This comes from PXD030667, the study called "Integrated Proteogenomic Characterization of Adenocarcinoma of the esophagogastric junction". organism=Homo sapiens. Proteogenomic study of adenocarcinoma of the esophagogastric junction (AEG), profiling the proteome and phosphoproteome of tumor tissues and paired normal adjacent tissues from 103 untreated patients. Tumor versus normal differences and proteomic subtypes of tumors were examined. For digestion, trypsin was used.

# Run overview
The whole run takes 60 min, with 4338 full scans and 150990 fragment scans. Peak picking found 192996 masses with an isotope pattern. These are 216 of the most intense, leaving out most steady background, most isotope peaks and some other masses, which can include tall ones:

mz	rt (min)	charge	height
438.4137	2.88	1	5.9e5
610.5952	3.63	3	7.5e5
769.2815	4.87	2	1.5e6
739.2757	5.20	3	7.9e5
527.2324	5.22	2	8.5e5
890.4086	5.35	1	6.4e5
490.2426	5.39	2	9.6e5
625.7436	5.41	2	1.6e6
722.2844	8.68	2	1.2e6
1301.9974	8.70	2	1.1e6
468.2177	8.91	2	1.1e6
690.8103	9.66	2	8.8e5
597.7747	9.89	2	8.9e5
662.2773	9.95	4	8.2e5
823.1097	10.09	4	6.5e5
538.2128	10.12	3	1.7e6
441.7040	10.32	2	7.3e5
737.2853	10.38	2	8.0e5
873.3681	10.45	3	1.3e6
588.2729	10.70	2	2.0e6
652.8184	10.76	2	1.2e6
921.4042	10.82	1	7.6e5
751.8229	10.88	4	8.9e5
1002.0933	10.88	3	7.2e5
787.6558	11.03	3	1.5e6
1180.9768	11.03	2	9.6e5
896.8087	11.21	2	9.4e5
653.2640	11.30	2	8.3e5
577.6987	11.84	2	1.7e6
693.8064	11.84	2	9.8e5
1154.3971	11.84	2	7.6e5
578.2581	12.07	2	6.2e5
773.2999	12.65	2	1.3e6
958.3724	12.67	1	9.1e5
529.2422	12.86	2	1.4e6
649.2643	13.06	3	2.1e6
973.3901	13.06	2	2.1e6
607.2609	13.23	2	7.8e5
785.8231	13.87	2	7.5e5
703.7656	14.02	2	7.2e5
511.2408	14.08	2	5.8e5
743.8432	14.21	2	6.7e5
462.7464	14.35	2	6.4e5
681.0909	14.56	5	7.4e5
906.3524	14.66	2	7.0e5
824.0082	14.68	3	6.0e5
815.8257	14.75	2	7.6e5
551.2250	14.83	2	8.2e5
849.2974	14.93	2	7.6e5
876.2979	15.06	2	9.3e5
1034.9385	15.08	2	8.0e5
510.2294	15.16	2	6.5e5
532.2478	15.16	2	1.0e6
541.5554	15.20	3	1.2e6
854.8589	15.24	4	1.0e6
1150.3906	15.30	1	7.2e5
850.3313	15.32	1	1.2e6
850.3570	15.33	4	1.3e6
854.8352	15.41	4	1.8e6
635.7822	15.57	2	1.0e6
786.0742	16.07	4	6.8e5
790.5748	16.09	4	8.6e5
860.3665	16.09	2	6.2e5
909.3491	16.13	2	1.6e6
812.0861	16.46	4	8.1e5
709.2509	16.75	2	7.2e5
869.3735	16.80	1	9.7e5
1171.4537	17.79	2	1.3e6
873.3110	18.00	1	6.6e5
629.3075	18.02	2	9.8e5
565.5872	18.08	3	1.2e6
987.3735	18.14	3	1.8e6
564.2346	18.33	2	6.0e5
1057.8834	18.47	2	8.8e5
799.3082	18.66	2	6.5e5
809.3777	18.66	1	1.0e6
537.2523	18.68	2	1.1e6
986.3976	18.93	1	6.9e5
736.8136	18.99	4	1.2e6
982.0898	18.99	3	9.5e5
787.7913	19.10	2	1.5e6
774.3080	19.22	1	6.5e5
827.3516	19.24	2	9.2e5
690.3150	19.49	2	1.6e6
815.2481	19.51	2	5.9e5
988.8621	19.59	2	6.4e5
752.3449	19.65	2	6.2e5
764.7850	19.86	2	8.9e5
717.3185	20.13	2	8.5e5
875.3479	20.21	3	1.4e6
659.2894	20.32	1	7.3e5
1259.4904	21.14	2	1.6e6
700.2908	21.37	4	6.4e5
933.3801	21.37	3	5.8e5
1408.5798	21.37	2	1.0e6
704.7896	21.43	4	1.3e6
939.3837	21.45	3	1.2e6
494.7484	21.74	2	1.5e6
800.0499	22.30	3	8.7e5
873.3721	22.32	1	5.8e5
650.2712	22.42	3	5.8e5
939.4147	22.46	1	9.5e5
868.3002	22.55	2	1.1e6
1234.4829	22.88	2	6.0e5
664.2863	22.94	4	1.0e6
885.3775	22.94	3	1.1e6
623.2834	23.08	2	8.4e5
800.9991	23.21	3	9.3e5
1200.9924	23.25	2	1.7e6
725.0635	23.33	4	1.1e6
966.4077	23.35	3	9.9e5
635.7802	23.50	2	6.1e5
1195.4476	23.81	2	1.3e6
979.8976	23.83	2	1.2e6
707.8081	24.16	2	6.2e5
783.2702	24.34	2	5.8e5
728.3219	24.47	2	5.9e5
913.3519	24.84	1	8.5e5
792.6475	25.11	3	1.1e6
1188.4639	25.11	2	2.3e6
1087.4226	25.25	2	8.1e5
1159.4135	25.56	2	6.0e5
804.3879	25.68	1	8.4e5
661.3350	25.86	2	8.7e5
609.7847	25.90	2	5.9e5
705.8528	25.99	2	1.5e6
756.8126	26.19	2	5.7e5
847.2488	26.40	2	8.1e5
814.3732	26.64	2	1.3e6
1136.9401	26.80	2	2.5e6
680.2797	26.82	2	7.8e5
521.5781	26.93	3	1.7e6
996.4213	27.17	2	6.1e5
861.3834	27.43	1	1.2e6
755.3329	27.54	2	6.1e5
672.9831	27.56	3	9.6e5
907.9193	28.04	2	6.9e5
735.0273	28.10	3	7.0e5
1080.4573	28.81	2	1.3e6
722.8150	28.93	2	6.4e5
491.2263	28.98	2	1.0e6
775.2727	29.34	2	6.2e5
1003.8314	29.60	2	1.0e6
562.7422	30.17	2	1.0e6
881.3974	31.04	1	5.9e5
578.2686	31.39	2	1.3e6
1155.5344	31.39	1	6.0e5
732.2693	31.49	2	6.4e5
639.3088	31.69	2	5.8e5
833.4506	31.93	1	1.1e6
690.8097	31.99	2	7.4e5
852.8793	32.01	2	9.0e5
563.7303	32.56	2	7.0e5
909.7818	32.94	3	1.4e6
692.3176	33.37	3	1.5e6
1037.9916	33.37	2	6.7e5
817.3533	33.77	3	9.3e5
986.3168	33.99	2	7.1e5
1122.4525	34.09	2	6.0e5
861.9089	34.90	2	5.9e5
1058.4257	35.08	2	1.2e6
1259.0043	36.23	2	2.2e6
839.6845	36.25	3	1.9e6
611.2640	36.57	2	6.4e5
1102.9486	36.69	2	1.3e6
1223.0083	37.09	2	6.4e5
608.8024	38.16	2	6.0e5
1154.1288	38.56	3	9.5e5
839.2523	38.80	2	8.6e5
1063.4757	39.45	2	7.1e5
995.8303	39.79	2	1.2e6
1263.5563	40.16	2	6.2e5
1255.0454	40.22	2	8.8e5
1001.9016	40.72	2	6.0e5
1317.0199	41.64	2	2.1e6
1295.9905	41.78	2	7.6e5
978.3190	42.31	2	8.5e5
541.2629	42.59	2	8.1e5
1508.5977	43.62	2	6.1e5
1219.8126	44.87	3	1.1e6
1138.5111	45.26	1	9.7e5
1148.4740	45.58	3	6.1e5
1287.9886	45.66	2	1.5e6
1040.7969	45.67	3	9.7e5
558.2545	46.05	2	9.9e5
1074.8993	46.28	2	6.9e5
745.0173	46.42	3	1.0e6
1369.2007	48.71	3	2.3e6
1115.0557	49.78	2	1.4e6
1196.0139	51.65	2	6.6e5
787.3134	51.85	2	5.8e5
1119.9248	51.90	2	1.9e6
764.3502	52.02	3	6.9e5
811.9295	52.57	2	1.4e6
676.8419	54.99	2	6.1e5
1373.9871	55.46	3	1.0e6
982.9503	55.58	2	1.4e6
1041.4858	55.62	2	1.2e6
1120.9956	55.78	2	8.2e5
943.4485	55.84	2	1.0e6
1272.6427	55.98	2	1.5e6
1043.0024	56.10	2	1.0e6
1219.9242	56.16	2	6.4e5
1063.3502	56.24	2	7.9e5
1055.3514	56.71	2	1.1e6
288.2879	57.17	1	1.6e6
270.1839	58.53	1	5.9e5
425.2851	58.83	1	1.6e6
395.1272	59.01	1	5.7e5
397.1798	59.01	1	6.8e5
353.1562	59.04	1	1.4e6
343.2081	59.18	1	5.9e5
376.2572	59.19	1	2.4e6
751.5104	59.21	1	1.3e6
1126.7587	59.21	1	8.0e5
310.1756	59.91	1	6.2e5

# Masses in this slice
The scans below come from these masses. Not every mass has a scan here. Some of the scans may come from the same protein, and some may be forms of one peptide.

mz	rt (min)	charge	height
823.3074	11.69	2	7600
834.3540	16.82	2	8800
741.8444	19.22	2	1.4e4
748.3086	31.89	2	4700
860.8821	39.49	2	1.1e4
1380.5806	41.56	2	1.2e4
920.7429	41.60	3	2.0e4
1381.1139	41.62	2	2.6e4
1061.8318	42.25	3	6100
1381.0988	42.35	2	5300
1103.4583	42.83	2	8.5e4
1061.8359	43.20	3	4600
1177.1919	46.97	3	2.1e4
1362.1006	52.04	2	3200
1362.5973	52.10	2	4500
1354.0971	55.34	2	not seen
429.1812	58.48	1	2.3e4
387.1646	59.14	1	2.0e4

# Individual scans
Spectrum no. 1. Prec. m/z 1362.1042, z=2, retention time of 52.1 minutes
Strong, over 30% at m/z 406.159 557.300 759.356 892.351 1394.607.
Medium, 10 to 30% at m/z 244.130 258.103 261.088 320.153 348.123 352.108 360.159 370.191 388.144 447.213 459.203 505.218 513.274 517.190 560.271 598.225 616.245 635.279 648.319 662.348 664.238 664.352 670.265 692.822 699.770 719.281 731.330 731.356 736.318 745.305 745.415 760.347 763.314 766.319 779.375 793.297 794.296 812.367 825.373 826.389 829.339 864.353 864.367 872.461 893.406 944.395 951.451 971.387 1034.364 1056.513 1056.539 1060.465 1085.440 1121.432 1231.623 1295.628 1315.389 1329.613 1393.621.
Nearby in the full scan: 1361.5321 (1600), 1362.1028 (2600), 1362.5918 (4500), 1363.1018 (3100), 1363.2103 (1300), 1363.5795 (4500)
Fragment matches:
662.348	y6
829.339	y7 +S[Phospho]
1393.621	y13
406.159	b3 +FEE
505.218	b4 +V
763.314	b6 +EE
892.351	b7 +E
1295.628	y13-H3PO4
648.319	y13-H3PO4++
388.144	b3-H2O
745.305	b6-H2O
971.387	b8-H2O
864.353	a7
Peptide matches:
1) FEEVEEEPEVIPGPPSES[Phospho]PGM[Oxidation]LTK (0.85)
2) none of these (0.15)
Protein: U4/U6 small nuclear ribonucleoprotein Prp3 (PRPF3, O43395)

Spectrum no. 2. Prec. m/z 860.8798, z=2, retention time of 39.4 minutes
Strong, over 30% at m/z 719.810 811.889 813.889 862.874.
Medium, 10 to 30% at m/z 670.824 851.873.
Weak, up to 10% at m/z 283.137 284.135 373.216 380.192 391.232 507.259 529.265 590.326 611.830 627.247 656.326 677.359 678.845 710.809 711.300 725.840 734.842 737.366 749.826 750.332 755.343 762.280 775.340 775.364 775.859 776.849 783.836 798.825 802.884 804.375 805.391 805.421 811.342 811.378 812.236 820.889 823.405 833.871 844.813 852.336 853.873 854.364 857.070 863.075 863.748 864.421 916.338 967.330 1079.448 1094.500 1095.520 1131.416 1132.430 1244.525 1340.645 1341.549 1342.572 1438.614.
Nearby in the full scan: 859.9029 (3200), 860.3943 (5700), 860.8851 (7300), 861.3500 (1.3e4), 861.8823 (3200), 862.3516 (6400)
Fragment matches:
373.216	y3 +PTR
627.247	y5 +SS[Phospho]
916.338	y8 +SSD
1131.416	y10 +SQ
1244.525	y11 +L
1341.549	y12 +P
1438.614	y13 +P
719.810	y13++
783.836	y14++ +Q
283.137	b3 +PGQ
380.192	b4 +P
590.326	b6 +PL
677.359	b7 +S
805.421	b8 +Q
1094.500	b11 +SSD
529.265	y5-H3PO4
1340.645	y13-H3PO4
670.824	y13-H3PO4++
710.809	y13-H2O++
711.300	y13-NH3++
734.842	y14-H3PO4++
775.340	y14-NH3++
811.889	p-H3PO4++
851.873	p-H2O++
Peptide matches:
1) PGQPPLSQSSDSS[Phospho]PTR (0.80)
2) PGQPPLSQSSDS[Phospho]SPTR (0.20)
The fragments leave the site open.
Protein: Bifunctional glutamate/proline--tRNA ligase (EPRS1, P07814)

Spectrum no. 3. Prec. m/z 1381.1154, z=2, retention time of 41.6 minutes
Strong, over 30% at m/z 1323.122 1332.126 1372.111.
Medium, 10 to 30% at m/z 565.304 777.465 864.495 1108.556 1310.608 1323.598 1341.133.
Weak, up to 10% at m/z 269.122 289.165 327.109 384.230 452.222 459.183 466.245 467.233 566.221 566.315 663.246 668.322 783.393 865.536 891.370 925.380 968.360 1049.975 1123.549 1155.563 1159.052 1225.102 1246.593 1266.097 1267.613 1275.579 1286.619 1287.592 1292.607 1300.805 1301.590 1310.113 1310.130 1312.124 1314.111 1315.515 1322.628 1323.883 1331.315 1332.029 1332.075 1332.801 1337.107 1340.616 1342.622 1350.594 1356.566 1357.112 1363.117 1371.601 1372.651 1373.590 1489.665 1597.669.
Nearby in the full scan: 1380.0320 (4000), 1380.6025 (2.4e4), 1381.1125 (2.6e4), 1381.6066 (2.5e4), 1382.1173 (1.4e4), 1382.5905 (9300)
Fragment matches:
289.165	y2 +NR
452.222	y3 +Y
565.304	y4 +L
777.465	y6 +LV
864.495	y7 +S
1108.556	y9 +ED
1275.579	y10 +S[Phospho]
1123.549	b10
891.370	b15++
269.122	b2-NH3
466.245	b4-H2O
467.233	b4-NH3
1371.601	p-H2O++
1372.111	p-NH3++
Peptide matches:
1) ERPTPSLNNNC[Carbamidomethyl]TTS[Phospho]EDSLVLYNR via the M+1 peak (0.65)
2) ERPTPSLNNNC[Carbamidomethyl]T[Phospho]TSEDSLVLYNR via the M+1 peak (0.10)
3) ERPTPSLNNNC[Carbamidomethyl]TT[Phospho]SEDSLVLYNR via the M+1 peak (0.05)
4) none of these (0.20)
The fragments leave the site open.
Protein: Bifunctional glutamate/proline--tRNA ligase (EPRS1, P07814)

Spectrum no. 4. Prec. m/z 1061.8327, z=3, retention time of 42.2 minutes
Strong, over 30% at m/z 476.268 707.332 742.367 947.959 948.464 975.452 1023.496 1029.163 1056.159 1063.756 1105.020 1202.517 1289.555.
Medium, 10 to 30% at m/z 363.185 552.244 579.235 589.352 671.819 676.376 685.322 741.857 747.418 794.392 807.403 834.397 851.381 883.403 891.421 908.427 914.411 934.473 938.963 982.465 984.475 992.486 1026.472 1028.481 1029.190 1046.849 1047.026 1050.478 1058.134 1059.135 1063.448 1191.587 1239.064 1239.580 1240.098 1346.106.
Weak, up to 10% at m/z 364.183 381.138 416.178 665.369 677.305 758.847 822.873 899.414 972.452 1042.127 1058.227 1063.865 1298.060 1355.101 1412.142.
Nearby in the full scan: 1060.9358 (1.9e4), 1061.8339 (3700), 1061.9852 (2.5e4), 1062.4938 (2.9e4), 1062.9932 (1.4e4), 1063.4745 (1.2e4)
Fragment matches:
363.185	y3 +ESK
476.268	y4 +L
589.352	y5 +I
676.376	y6 +S
747.418	y7 +A
914.411	y8 +S[Phospho]
1202.517	y11 +SNS
1289.555	y12 +S
758.847	y14++ +NI
822.873	y15++ +Q
851.381	y16++ +G
972.452	y18++ +EI
1105.020	y21++ +PPA
1239.064	y24++ +PGN
416.178	b4
579.235	b5 +Y
707.332	b6 +K
975.452	b9 +PGN
685.322	b13++
741.857	b14++ +I
834.397	b16++ +GQ
891.421	b17++ +N
947.959	b18++ +I
1298.060	b25++
1191.587	y12-H3PO4
899.414	y17-NH3++
938.963	b18-H2O++
982.465	b19-H2O++
1026.472	b20-NH3++
1346.106	b26-NH3++
1029.163	p-H3PO4+++
1056.159	p-NH3+++
948.464	b18++ M+1
Peptide matches:
1) TGQEYKPGNPPAEIGQNISSNSS[Phospho]ASILESK (0.75)
2) TGQEYKPGNPPAEIGQNISSNS[Phospho]SASILESK (0.20)
The fragments leave the site open.
Protein: Bifunctional glutamate/proline--tRNA ligase (EPRS1, P07814)

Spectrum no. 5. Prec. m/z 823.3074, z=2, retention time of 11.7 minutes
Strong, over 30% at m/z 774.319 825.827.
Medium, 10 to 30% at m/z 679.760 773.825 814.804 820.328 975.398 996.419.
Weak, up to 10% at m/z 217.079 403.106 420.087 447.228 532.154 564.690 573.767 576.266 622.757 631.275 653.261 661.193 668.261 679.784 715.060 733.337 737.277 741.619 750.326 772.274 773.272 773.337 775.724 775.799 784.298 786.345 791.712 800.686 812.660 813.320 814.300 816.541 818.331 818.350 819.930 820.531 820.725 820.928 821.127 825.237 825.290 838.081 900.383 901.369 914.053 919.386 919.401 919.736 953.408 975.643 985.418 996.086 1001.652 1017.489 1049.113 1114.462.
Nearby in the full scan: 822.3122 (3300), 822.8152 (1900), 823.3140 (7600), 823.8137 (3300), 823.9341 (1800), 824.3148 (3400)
Fragment matches:
985.418	y8
1114.462	y9 +E
679.760	y11++ +DE
737.277	y12++ +D
403.106	b4
532.154	b5 +E
661.193	b6 +E
774.319	p-H3PO4++
814.300	p-H2O++
814.804	p-NH3++
Peptide matches:
1) GDDDEES[Phospho]DEEAVKK (0.90)
Protein: U4/U6 small nuclear ribonucleoprotein Prp3 (PRPF3, O43395)

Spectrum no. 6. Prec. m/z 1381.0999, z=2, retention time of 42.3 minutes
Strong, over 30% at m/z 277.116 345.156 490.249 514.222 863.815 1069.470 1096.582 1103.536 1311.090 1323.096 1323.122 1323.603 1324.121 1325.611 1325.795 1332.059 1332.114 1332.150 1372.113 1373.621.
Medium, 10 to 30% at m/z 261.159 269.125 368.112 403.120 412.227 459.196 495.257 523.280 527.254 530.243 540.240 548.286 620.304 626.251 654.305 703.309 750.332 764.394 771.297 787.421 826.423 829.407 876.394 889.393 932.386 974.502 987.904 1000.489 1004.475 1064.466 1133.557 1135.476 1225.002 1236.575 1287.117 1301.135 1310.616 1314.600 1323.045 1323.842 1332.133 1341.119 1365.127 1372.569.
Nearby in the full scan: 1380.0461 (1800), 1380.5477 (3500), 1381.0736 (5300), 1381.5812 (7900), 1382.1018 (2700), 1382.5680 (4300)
Fragment matches:
548.286	y4-NH3
269.125	b2-NH3
764.394	b7-NH3
1372.113	p-NH3++
Peptide matches:
1) ERPTPSLNNNC[Carbamidomethyl]TTSEDS[Phospho]LVLYNR via the M+1 peak (0.15)
2) ERPTPSLNNNC[Carbamidomethyl]TTSEDSLVLY[Phospho]NR via the M+1 peak (0.10)
3) ERPTPSLNNNC[Carbamidomethyl]TTS[Phospho]EDSLVLYNR via the M+1 peak (0.05)
4) ERPT[Phospho]PSLNNNC[Carbamidomethyl]TTSEDSLVLYNR via the M+1 peak (0.05)
5) none of these (0.65)
The fragments leave the site open.
Protein: Bifunctional glutamate/proline--tRNA ligase (EPRS1, P07814), if the peptide is right

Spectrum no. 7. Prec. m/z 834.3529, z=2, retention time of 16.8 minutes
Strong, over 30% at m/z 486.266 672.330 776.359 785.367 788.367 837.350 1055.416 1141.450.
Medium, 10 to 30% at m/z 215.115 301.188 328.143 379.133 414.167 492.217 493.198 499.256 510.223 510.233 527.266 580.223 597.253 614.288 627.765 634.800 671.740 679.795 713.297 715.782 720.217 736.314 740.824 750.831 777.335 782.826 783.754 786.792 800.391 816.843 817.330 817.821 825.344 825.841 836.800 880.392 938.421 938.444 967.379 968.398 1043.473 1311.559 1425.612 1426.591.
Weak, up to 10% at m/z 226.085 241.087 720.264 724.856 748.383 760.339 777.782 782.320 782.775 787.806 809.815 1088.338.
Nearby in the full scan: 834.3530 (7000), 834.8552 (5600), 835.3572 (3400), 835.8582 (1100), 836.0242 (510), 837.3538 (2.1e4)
Fragment matches:
301.188	y3 +GPK
486.266	y5 +GQ
672.330	y7 +GE
800.391	y9 +GA
967.379	y10 +S[Phospho]
1141.450	y12 +SS
627.765	y13++ +L
1311.559	y14 +G
1425.612	y16 +GG
713.297	y16++
777.335	y17++ +Q
414.167	b5
527.266	b6 +L
614.288	b7 +S
1043.473	y12-H3PO4
226.085	b2-NH3
510.233	b6-NH3
597.253	b7-NH3
215.115	a2
785.367	p-H3PO4++
825.344	p-H2O++
825.841	p-NH3++
Peptide matches:
1) NQGGGLSSS[Phospho]GAGEGQGPK (0.85)
2) NQGGGLSS[Phospho]SGAGEGQGPK (0.10)
The fragments leave the site open.
Protein: Bifunctional glutamate/proline--tRNA ligase (EPRS1, P07814)

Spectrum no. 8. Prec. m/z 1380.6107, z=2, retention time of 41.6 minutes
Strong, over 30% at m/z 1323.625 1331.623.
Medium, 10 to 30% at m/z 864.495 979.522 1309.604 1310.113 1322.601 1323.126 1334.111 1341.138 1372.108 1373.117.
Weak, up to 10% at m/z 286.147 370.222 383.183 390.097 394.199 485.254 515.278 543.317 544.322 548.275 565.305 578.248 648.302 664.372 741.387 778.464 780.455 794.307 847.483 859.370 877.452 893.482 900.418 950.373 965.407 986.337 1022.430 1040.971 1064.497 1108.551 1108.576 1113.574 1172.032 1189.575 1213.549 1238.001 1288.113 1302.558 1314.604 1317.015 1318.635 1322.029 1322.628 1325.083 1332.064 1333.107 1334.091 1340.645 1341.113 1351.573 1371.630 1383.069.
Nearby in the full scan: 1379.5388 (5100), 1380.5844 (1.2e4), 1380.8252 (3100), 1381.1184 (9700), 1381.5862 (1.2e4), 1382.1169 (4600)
Fragment matches:
565.305	y4
664.372	y5 +V
864.495	y7 +SL
979.522	y8 +D
1108.576	y9 +E
286.147	b2 +ER
548.275	y4-NH3
847.483	y7-NH3
877.452	b8-H3PO4
1331.623	p-H3PO4++
1371.630	p-H2O++
1372.108	p-NH3++
Peptide matches:
1) ERPT[Phospho]PSLNNNC[Carbamidomethyl]TTSEDSLVLYNR (0.40)
2) ERPTPS[Phospho]LNNNC[Carbamidomethyl]TTSEDSLVLYNR (0.20)
3) ERPTPSLNNNC[Carbamidomethyl]TTS[Phospho]EDSLVLYNR (0.15)
4) ERPTPSLNNNC[Carbamidomethyl]T[Phospho]TSEDSLVLYNR (0.05)
5) none of these (0.20)
The fragments leave the site open.
Protein: Bifunctional glutamate/proline--tRNA ligase (EPRS1, P07814)

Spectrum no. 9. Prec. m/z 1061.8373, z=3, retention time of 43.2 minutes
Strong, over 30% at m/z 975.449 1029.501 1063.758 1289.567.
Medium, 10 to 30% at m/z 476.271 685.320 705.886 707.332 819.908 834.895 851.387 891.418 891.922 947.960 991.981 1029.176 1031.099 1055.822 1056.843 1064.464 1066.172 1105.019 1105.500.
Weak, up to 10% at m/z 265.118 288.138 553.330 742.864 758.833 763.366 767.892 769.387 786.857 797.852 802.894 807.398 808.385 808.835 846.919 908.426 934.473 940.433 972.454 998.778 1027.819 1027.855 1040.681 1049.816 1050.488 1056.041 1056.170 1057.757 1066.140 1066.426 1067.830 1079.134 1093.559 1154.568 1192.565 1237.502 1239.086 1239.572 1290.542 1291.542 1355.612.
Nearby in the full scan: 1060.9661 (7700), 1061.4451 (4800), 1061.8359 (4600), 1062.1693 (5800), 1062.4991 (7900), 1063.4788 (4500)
Fragment matches:
476.271	y4
1289.567	y12
758.833	y14++ +NI
851.387	y16++ +GQ
972.454	y18++ +EI
1105.019	y21++ +PPA
1239.086	y24++ +PGN
707.332	b6
975.449	b9 +PGN
685.320	b13++
891.418	b17++
947.960	b18++ +I
1056.041	y21-H3PO4++
1029.176	p-H3PO4+++
1055.822	p-H2O+++
1056.170	p-NH3+++
891.922	b17++ M+1
Peptide matches:
1) TGQEYKPGNPPAEIGQNISSNSS[Phospho]ASILESK (0.25)
2) TGQEYKPGNPPAEIGQNISSNS[Phospho]SASILESK (0.25)
3) TGQEYKPGNPPAEIGQNISSNSSAS[Phospho]ILESK (0.15)
4) TGQEYKPGNPPAEIGQNISS[Phospho]NSSASILESK (0.10)
5) none of these (0.25)
The fragments leave the site open.
Protein: Bifunctional glutamate/proline--tRNA ligase (EPRS1, P07814), if the peptide is right

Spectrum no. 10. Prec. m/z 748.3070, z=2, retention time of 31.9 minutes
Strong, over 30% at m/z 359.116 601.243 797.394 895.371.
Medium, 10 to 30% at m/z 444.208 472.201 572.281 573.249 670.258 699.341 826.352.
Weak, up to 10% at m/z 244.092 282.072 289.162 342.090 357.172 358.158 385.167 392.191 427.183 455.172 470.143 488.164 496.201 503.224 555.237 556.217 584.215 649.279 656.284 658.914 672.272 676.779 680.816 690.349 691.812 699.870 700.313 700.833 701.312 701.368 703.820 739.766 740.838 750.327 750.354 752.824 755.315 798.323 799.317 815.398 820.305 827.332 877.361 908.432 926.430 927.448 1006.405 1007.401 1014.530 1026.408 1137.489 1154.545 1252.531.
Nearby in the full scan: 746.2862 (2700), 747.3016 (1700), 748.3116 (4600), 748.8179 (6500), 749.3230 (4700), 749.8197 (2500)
Fragment matches:
670.258	y6
798.323	y8 +GA
895.371	y9 +P
1137.489	y11 +LE
1252.531	y12 +D
244.092	b2 +DQ
359.116	b3 +D
472.201	b4 +L
601.243	b5 +E
755.315	b7 +PG
826.352	b8 +A
572.281	y6-H3PO4
797.394	y9-H3PO4
877.361	y9-H2O
926.430	y10-H3PO4
1006.405	y10-H2O
1154.545	y12-H3PO4
342.090	b3-NH3
455.172	b4-NH3
584.215	b5-NH3
444.208	a4
573.249	a5
358.158	int(DLE)
Peptide matches:
1) DQDLEPGAPS[Phospho]MGAK (0.99)
Protein: Bifunctional glutamate/proline--tRNA ligase (EPRS1, P07814)

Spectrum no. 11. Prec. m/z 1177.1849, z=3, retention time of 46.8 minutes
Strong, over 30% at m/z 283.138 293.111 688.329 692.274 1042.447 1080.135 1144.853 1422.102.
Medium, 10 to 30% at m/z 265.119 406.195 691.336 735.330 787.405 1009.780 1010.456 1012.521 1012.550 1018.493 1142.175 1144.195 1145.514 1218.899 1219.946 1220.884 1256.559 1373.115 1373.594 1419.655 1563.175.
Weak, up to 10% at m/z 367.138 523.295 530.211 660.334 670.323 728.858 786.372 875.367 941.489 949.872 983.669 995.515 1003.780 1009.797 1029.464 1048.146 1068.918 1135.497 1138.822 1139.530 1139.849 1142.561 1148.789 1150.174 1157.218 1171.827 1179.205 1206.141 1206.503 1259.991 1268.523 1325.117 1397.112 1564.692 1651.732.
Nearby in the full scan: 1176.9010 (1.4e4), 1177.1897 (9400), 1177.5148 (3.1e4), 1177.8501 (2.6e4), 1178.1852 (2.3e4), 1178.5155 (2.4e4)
Fragment matches:
787.405	y7
1012.521	y10 +PAG
293.111	b2 +EY
406.195	b3 +I
688.329	b6 +PGQ
995.515	b9 +PPL
1651.732	y31-H3PO4++
670.323	b6-H2O
265.119	a2
660.334	a6
283.138	int(PGQ)
Peptide matches:
1) EYIPGQPPLSQSSDSS[Phospho]PTRNS[Phospho]EPAGLETPEAK (0.10)
2) EYIPGQPPLSQSSDS[Phospho]S[Phospho]PTRNSEPAGLETPEAK (0.05)
3) EYIPGQPPLSQSS[Phospho]DSS[Phospho]PTRNSEPAGLETPEAK (0.05)
4) EYIPGQPPLS[Phospho]QSSDSS[Phospho]PTRNSEPAGLETPEAK (0.05)
5) none of these (0.75)
The fragments leave the site open.
Protein: Bifunctional glutamate/proline--tRNA ligase (EPRS1, P07814), if the peptide is right

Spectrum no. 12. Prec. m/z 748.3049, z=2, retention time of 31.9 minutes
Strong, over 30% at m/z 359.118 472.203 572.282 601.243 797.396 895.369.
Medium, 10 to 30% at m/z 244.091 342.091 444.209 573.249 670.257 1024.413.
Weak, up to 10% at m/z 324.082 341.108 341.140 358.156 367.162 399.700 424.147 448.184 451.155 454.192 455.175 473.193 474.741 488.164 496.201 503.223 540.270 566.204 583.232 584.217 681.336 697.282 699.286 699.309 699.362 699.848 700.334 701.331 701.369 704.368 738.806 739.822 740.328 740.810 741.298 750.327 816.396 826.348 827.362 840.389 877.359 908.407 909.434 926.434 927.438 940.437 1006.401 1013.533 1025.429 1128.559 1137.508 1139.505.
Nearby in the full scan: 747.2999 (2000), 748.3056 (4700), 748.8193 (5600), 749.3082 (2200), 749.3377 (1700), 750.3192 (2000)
The same precursor as scan 10 and at about the same time. The peaks in common include that scan's b2, b3, b4, b5, b8, y6, y9 and y11.
Fragment matches:
670.257	y6
741.298	y7 +A
895.369	y9 +PG
448.184	y9++
1024.413	y10 +E
1137.508	y11 +L
244.091	b2 +DQ
359.118	b3 +D
472.203	b4 +L
601.243	b5 +E
826.348	b8 +PGA
572.282	y6-H3PO4
700.334	y8-H3PO4
797.396	y9-H3PO4
877.359	y9-H2O
926.434	y10-H3PO4
1006.401	y10-H2O
341.108	b3-H2O
342.091	b3-NH3
454.192	b4-H2O
455.175	b4-NH3
583.232	b5-H2O
584.217	b5-NH3
444.209	a4
573.249	a5
699.309	p-H3PO4++
358.156	int(DLE)
Peptide matches:
1) DQDLEPGAPS[Phospho]MGAK (0.99)
Protein: Bifunctional glutamate/proline--tRNA ligase (EPRS1, P07814)

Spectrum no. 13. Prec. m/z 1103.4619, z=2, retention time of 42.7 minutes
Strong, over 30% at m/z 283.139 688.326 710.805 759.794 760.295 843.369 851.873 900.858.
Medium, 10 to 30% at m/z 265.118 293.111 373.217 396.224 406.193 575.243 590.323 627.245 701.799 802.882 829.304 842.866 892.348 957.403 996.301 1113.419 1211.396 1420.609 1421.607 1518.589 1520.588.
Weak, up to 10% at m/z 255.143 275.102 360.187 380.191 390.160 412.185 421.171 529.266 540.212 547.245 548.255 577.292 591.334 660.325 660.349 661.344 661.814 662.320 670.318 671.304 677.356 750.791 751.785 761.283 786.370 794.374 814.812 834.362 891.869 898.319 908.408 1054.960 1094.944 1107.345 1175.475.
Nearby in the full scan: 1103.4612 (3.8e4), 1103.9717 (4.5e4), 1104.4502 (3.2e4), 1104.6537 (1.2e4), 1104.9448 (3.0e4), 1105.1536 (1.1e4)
Fragment matches:
373.217	y3 +PTR
540.212	y4 +S[Phospho]
627.245	y5 +S
829.304	y7 +SD
996.301	y8 +S[Phospho]
1211.396	y10 +SQ
1518.589	y13 +PPL
759.794	y13++
900.858	y16++ +PGQ
957.403	y17++ +I
293.111	b2 +EY
406.193	b3 +I
688.326	b6 +PGQ
529.266	y5-H3PO4
898.319	y8-H3PO4
1113.419	y10-H3PO4
1420.609	y13-H3PO4
710.805	y13-H3PO4++
750.791	y13-H2O++
814.812	y14-H2O++
851.873	y16-H3PO4++
892.348	y16-NH3++
908.408	y17-H3PO4++
275.102	b2-H2O
670.318	b6-H2O
671.304	b6-NH3
265.118	a2
1094.944	p-NH3++
283.139	int(PGQ)
380.191	int(PGQP)
396.224	int(IPGQ)
590.323	int(PGQPPL)
760.295	y13++ M+1
1421.607	y13-H3PO4 M+1
Peptide matches:
1) EYIPGQPPLSQS[Phospho]SDSS[Phospho]PTR (0.90)
Protein: Bifunctional glutamate/proline--tRNA ligase (EPRS1, P07814)

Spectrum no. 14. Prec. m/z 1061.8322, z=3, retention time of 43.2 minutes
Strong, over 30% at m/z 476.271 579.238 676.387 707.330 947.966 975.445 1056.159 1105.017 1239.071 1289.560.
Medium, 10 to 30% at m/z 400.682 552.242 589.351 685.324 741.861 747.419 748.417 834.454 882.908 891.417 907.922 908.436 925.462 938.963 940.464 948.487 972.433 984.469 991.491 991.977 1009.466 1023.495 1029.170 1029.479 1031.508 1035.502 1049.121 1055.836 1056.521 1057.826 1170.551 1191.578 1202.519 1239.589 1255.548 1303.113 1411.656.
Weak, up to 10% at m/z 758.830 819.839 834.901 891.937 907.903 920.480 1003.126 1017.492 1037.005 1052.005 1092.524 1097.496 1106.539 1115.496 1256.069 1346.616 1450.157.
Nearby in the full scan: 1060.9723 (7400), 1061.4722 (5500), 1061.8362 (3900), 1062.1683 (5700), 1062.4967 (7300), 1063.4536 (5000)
Fragment matches:
476.271	y4
589.351	y5 +I
676.387	y6 +S
747.419	y7 +A
834.454	y8 +S
1115.496	y10 +NS[Phospho]
1202.519	y11 +S
1289.560	y12 +S
758.830	y14++ +NI
907.922	y17++ +IGQ
972.433	y18++ +E
1105.017	y21++ +PPA
1239.071	y24++ +PGN
1303.113	y25++ +K
579.238	b5
707.330	b6 +K
975.445	b9 +PGN
685.324	b13++
741.861	b14++ +I
891.417	b17++ +GQN
947.966	b18++ +I
991.491	b19++ +S
1097.496	y10-H2O
1191.578	y12-H3PO4
882.908	b17-NH3++
938.963	b18-H2O++
1029.170	p-H3PO4+++
1055.836	p-H2O+++
1056.159	p-NH3+++
Peptide matches:
1) TGQEYKPGNPPAEIGQNISSNS[Phospho]SASILESK (0.90)
2) TGQEYKPGNPPAEIGQNISSNSS[Phospho]ASILESK (0.05)
The fragments leave the site open.
Protein: Bifunctional glutamate/proline--tRNA ligase (EPRS1, P07814)

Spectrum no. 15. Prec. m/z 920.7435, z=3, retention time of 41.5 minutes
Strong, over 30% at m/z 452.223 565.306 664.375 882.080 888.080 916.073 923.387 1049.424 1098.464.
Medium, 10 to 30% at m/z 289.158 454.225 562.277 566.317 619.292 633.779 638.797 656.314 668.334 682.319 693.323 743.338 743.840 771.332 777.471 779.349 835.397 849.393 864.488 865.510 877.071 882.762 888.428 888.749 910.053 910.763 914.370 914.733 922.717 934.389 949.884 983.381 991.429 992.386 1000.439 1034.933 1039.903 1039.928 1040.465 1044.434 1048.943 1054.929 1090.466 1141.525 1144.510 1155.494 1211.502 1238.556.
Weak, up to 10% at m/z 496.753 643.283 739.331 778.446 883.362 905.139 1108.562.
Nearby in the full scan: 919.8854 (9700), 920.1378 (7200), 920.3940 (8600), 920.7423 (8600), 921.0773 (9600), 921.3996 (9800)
Fragment matches:
289.158	y2 +NR
452.223	y3 +Y
565.306	y4 +L
664.375	y5 +V
864.488	y7 +SL
1108.562	y9 +ED
739.331	y12++ +TTS[Phospho]
1090.466	y18++
668.334	b6
562.277	b10++
743.338	b13++ +C[Carbamidomethyl]TT
992.386	b17++
1098.464	b19++ +LV
633.779	b11-NH3++
983.381	b17-H2O++
1039.928	b18-H2O++
888.080	p-H3PO4+++
914.733	p-H2O+++
743.840	b13++ M+1
Peptide matches:
1) ERPTPSLNNNC[Carbamidomethyl]TTS[Phospho]EDSLVLYNR (0.85)
2) ERPTPSLNNNC[Carbamidomethyl]TT[Phospho]SEDSLVLYNR (0.10)
3) ERPTPSLNNNC[Carbamidomethyl]T[Phospho]TSEDSLVLYNR (0.05)
The fragments leave the site open.
Protein: Bifunctional glutamate/proline--tRNA ligase (EPRS1, P07814)

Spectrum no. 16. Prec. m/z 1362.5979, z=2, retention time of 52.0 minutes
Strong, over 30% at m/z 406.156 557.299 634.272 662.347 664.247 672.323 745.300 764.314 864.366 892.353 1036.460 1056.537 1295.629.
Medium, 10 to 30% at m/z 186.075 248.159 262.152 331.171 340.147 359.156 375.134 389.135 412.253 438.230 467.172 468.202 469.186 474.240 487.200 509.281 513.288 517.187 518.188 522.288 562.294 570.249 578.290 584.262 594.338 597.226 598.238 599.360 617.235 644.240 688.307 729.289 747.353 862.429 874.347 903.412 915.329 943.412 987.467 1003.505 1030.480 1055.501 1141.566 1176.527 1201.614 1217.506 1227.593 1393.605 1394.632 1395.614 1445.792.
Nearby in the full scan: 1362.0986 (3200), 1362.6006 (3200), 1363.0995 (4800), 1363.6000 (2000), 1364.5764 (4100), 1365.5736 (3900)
Fragment matches:
248.159	y2 +TK
662.347	y6
1393.605	y13
406.156	b3 +FEE
634.272	b5 +VE
892.353	b7 +EE
1217.506	b10 +PEV
1141.566	y11-H3PO4
1295.629	y13-H3PO4
688.307	y13-H2O++
1036.460	y19-H2O++
745.300	b6-H2O
874.347	b7-H2O
487.200	int(EEVE)
Peptide matches:
1) FEEVEEEPEVIPGPPSES[Phospho]PGM[Oxidation]LTK via the M+1 peak (0.80)
2) FEEVEEEPEVIPGPPS[Phospho]ESPGM[Oxidation]LTK via the M+1 peak (0.05)
The fragments leave the site open.
Protein: U4/U6 small nuclear ribonucleoprotein Prp3 (PRPF3, O43395)

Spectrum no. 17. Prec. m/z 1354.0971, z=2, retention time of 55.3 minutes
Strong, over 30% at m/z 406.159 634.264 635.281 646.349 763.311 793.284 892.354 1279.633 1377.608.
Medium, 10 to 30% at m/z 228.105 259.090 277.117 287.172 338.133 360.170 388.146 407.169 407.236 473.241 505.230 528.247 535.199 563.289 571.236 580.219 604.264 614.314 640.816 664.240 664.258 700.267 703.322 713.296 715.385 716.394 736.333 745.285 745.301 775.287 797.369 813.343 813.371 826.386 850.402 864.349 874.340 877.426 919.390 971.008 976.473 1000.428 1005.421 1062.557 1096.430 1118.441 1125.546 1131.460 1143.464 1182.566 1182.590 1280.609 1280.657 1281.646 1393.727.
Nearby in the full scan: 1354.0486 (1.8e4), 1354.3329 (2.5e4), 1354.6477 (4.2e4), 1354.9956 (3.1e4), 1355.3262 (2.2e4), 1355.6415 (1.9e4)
Compared with scan 1, the neutral mass is about 16.01 Da lighter. Shared peaks include that scan's b3, b4, b6 and b7. Shifted by that mass: scan 1's y6 to 646.349, y13 to 1377.608.
Fragment matches:
646.349	y6
813.371	y7 +S[Phospho]
1377.608	y13
277.117	b2 +FE
406.159	b3 +E
505.230	b4 +V
634.264	b5 +E
763.311	b6 +E
892.354	b7 +E
1118.441	b9 +PE
715.385	y7-H3PO4
1125.546	y11-H3PO4
1182.590	y12-H3PO4
1279.633	y13-H3PO4
388.146	b3-H2O
745.301	b6-H2O
874.340	b7-H2O
259.090	int(EE)
Peptide matches:
1) FEEVEEEPEVIPGPPSES[Phospho]PGMLTK (0.98)
Protein: U4/U6 small nuclear ribonucleoprotein Prp3 (PRPF3, O43395)

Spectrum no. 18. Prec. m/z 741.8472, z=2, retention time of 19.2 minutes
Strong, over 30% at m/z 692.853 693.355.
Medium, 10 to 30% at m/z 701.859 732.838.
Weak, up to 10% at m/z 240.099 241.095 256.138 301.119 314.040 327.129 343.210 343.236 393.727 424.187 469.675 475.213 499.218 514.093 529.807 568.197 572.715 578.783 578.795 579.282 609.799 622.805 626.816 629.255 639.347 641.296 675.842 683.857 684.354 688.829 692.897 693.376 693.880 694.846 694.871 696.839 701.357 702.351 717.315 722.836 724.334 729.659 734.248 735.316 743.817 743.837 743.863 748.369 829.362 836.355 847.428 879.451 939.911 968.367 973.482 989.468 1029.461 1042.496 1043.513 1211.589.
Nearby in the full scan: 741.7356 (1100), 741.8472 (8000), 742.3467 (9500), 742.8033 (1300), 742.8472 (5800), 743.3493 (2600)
Fragment matches: no assignments
Peptide matches: unknown

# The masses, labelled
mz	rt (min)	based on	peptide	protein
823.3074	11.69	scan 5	GDDDEES[Phospho]DEEAVKK	PRPF3
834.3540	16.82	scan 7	NQGGGLSSS[Phospho]GAGEGQGPK (site uncertain)	EPRS1
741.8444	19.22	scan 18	not assigned	-
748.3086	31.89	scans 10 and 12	DQDLEPGAPS[Phospho]MGAK	EPRS1
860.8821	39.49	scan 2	PGQPPLSQSSDSS[Phospho]PTR (site uncertain)	EPRS1
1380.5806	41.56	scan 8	ERPT[Phospho]PSLNNNC[Carbamidomethyl]TTSEDSLVLYNR (site uncertain)	EPRS1
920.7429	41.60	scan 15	ERPTPSLNNNC[Carbamidomethyl]TTS[Phospho]EDSLVLYNR (site uncertain)	EPRS1
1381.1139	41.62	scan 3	ERPTPSLNNNC[Carbamidomethyl]TTS[Phospho]EDSLVLYNR via the M+1 peak (site uncertain)	EPRS1
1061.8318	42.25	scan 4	TGQEYKPGNPPAEIGQNISSNSS[Phospho]ASILESK (site uncertain)	EPRS1
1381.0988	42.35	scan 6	ERPTPSLNNNC[Carbamidomethyl]TTSEDS[Phospho]LVLYNR via the M+1 peak (only a guess)	EPRS1, if the peptide is right
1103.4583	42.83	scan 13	EYIPGQPPLSQS[Phospho]SDSS[Phospho]PTR	EPRS1
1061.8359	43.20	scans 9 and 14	TGQEYKPGNPPAEIGQNISSNS[Phospho]SASILESK (site uncertain)	EPRS1
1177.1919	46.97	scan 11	EYIPGQPPLSQSSDSS[Phospho]PTRNS[Phospho]EPAGLETPEAK (only a guess)	EPRS1, if the peptide is right
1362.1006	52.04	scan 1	FEEVEEEPEVIPGPPSES[Phospho]PGM[Oxidation]LTK	PRPF3
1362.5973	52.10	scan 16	FEEVEEEPEVIPGPPSES[Phospho]PGM[Oxidation]LTK via the M+1 peak (site uncertain)	PRPF3
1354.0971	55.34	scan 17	FEEVEEEPEVIPGPPSES[Phospho]PGMLTK	PRPF3
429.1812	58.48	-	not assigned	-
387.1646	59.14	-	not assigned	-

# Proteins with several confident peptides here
- Scans 1, 5, 16 and 17: 2 peptides of U4/U6 small nuclear ribonucleoprotein Prp3 (PRPF3, O43395). These scans cover residues 116-139 and 613-626 of its 683 residues.
- Scans 2, 3, 4, 7, 8, 10, 12, 13, 14 and 15: 6 peptides of Bifunctional glutamate/proline--tRNA ligase (EPRS1, P07814). These scans cover residues 734-756, 795-824, 871-889, 992-1009 and 1464-1477 of its 1512 residues. Scans 6, 9 and 11 may belong here too.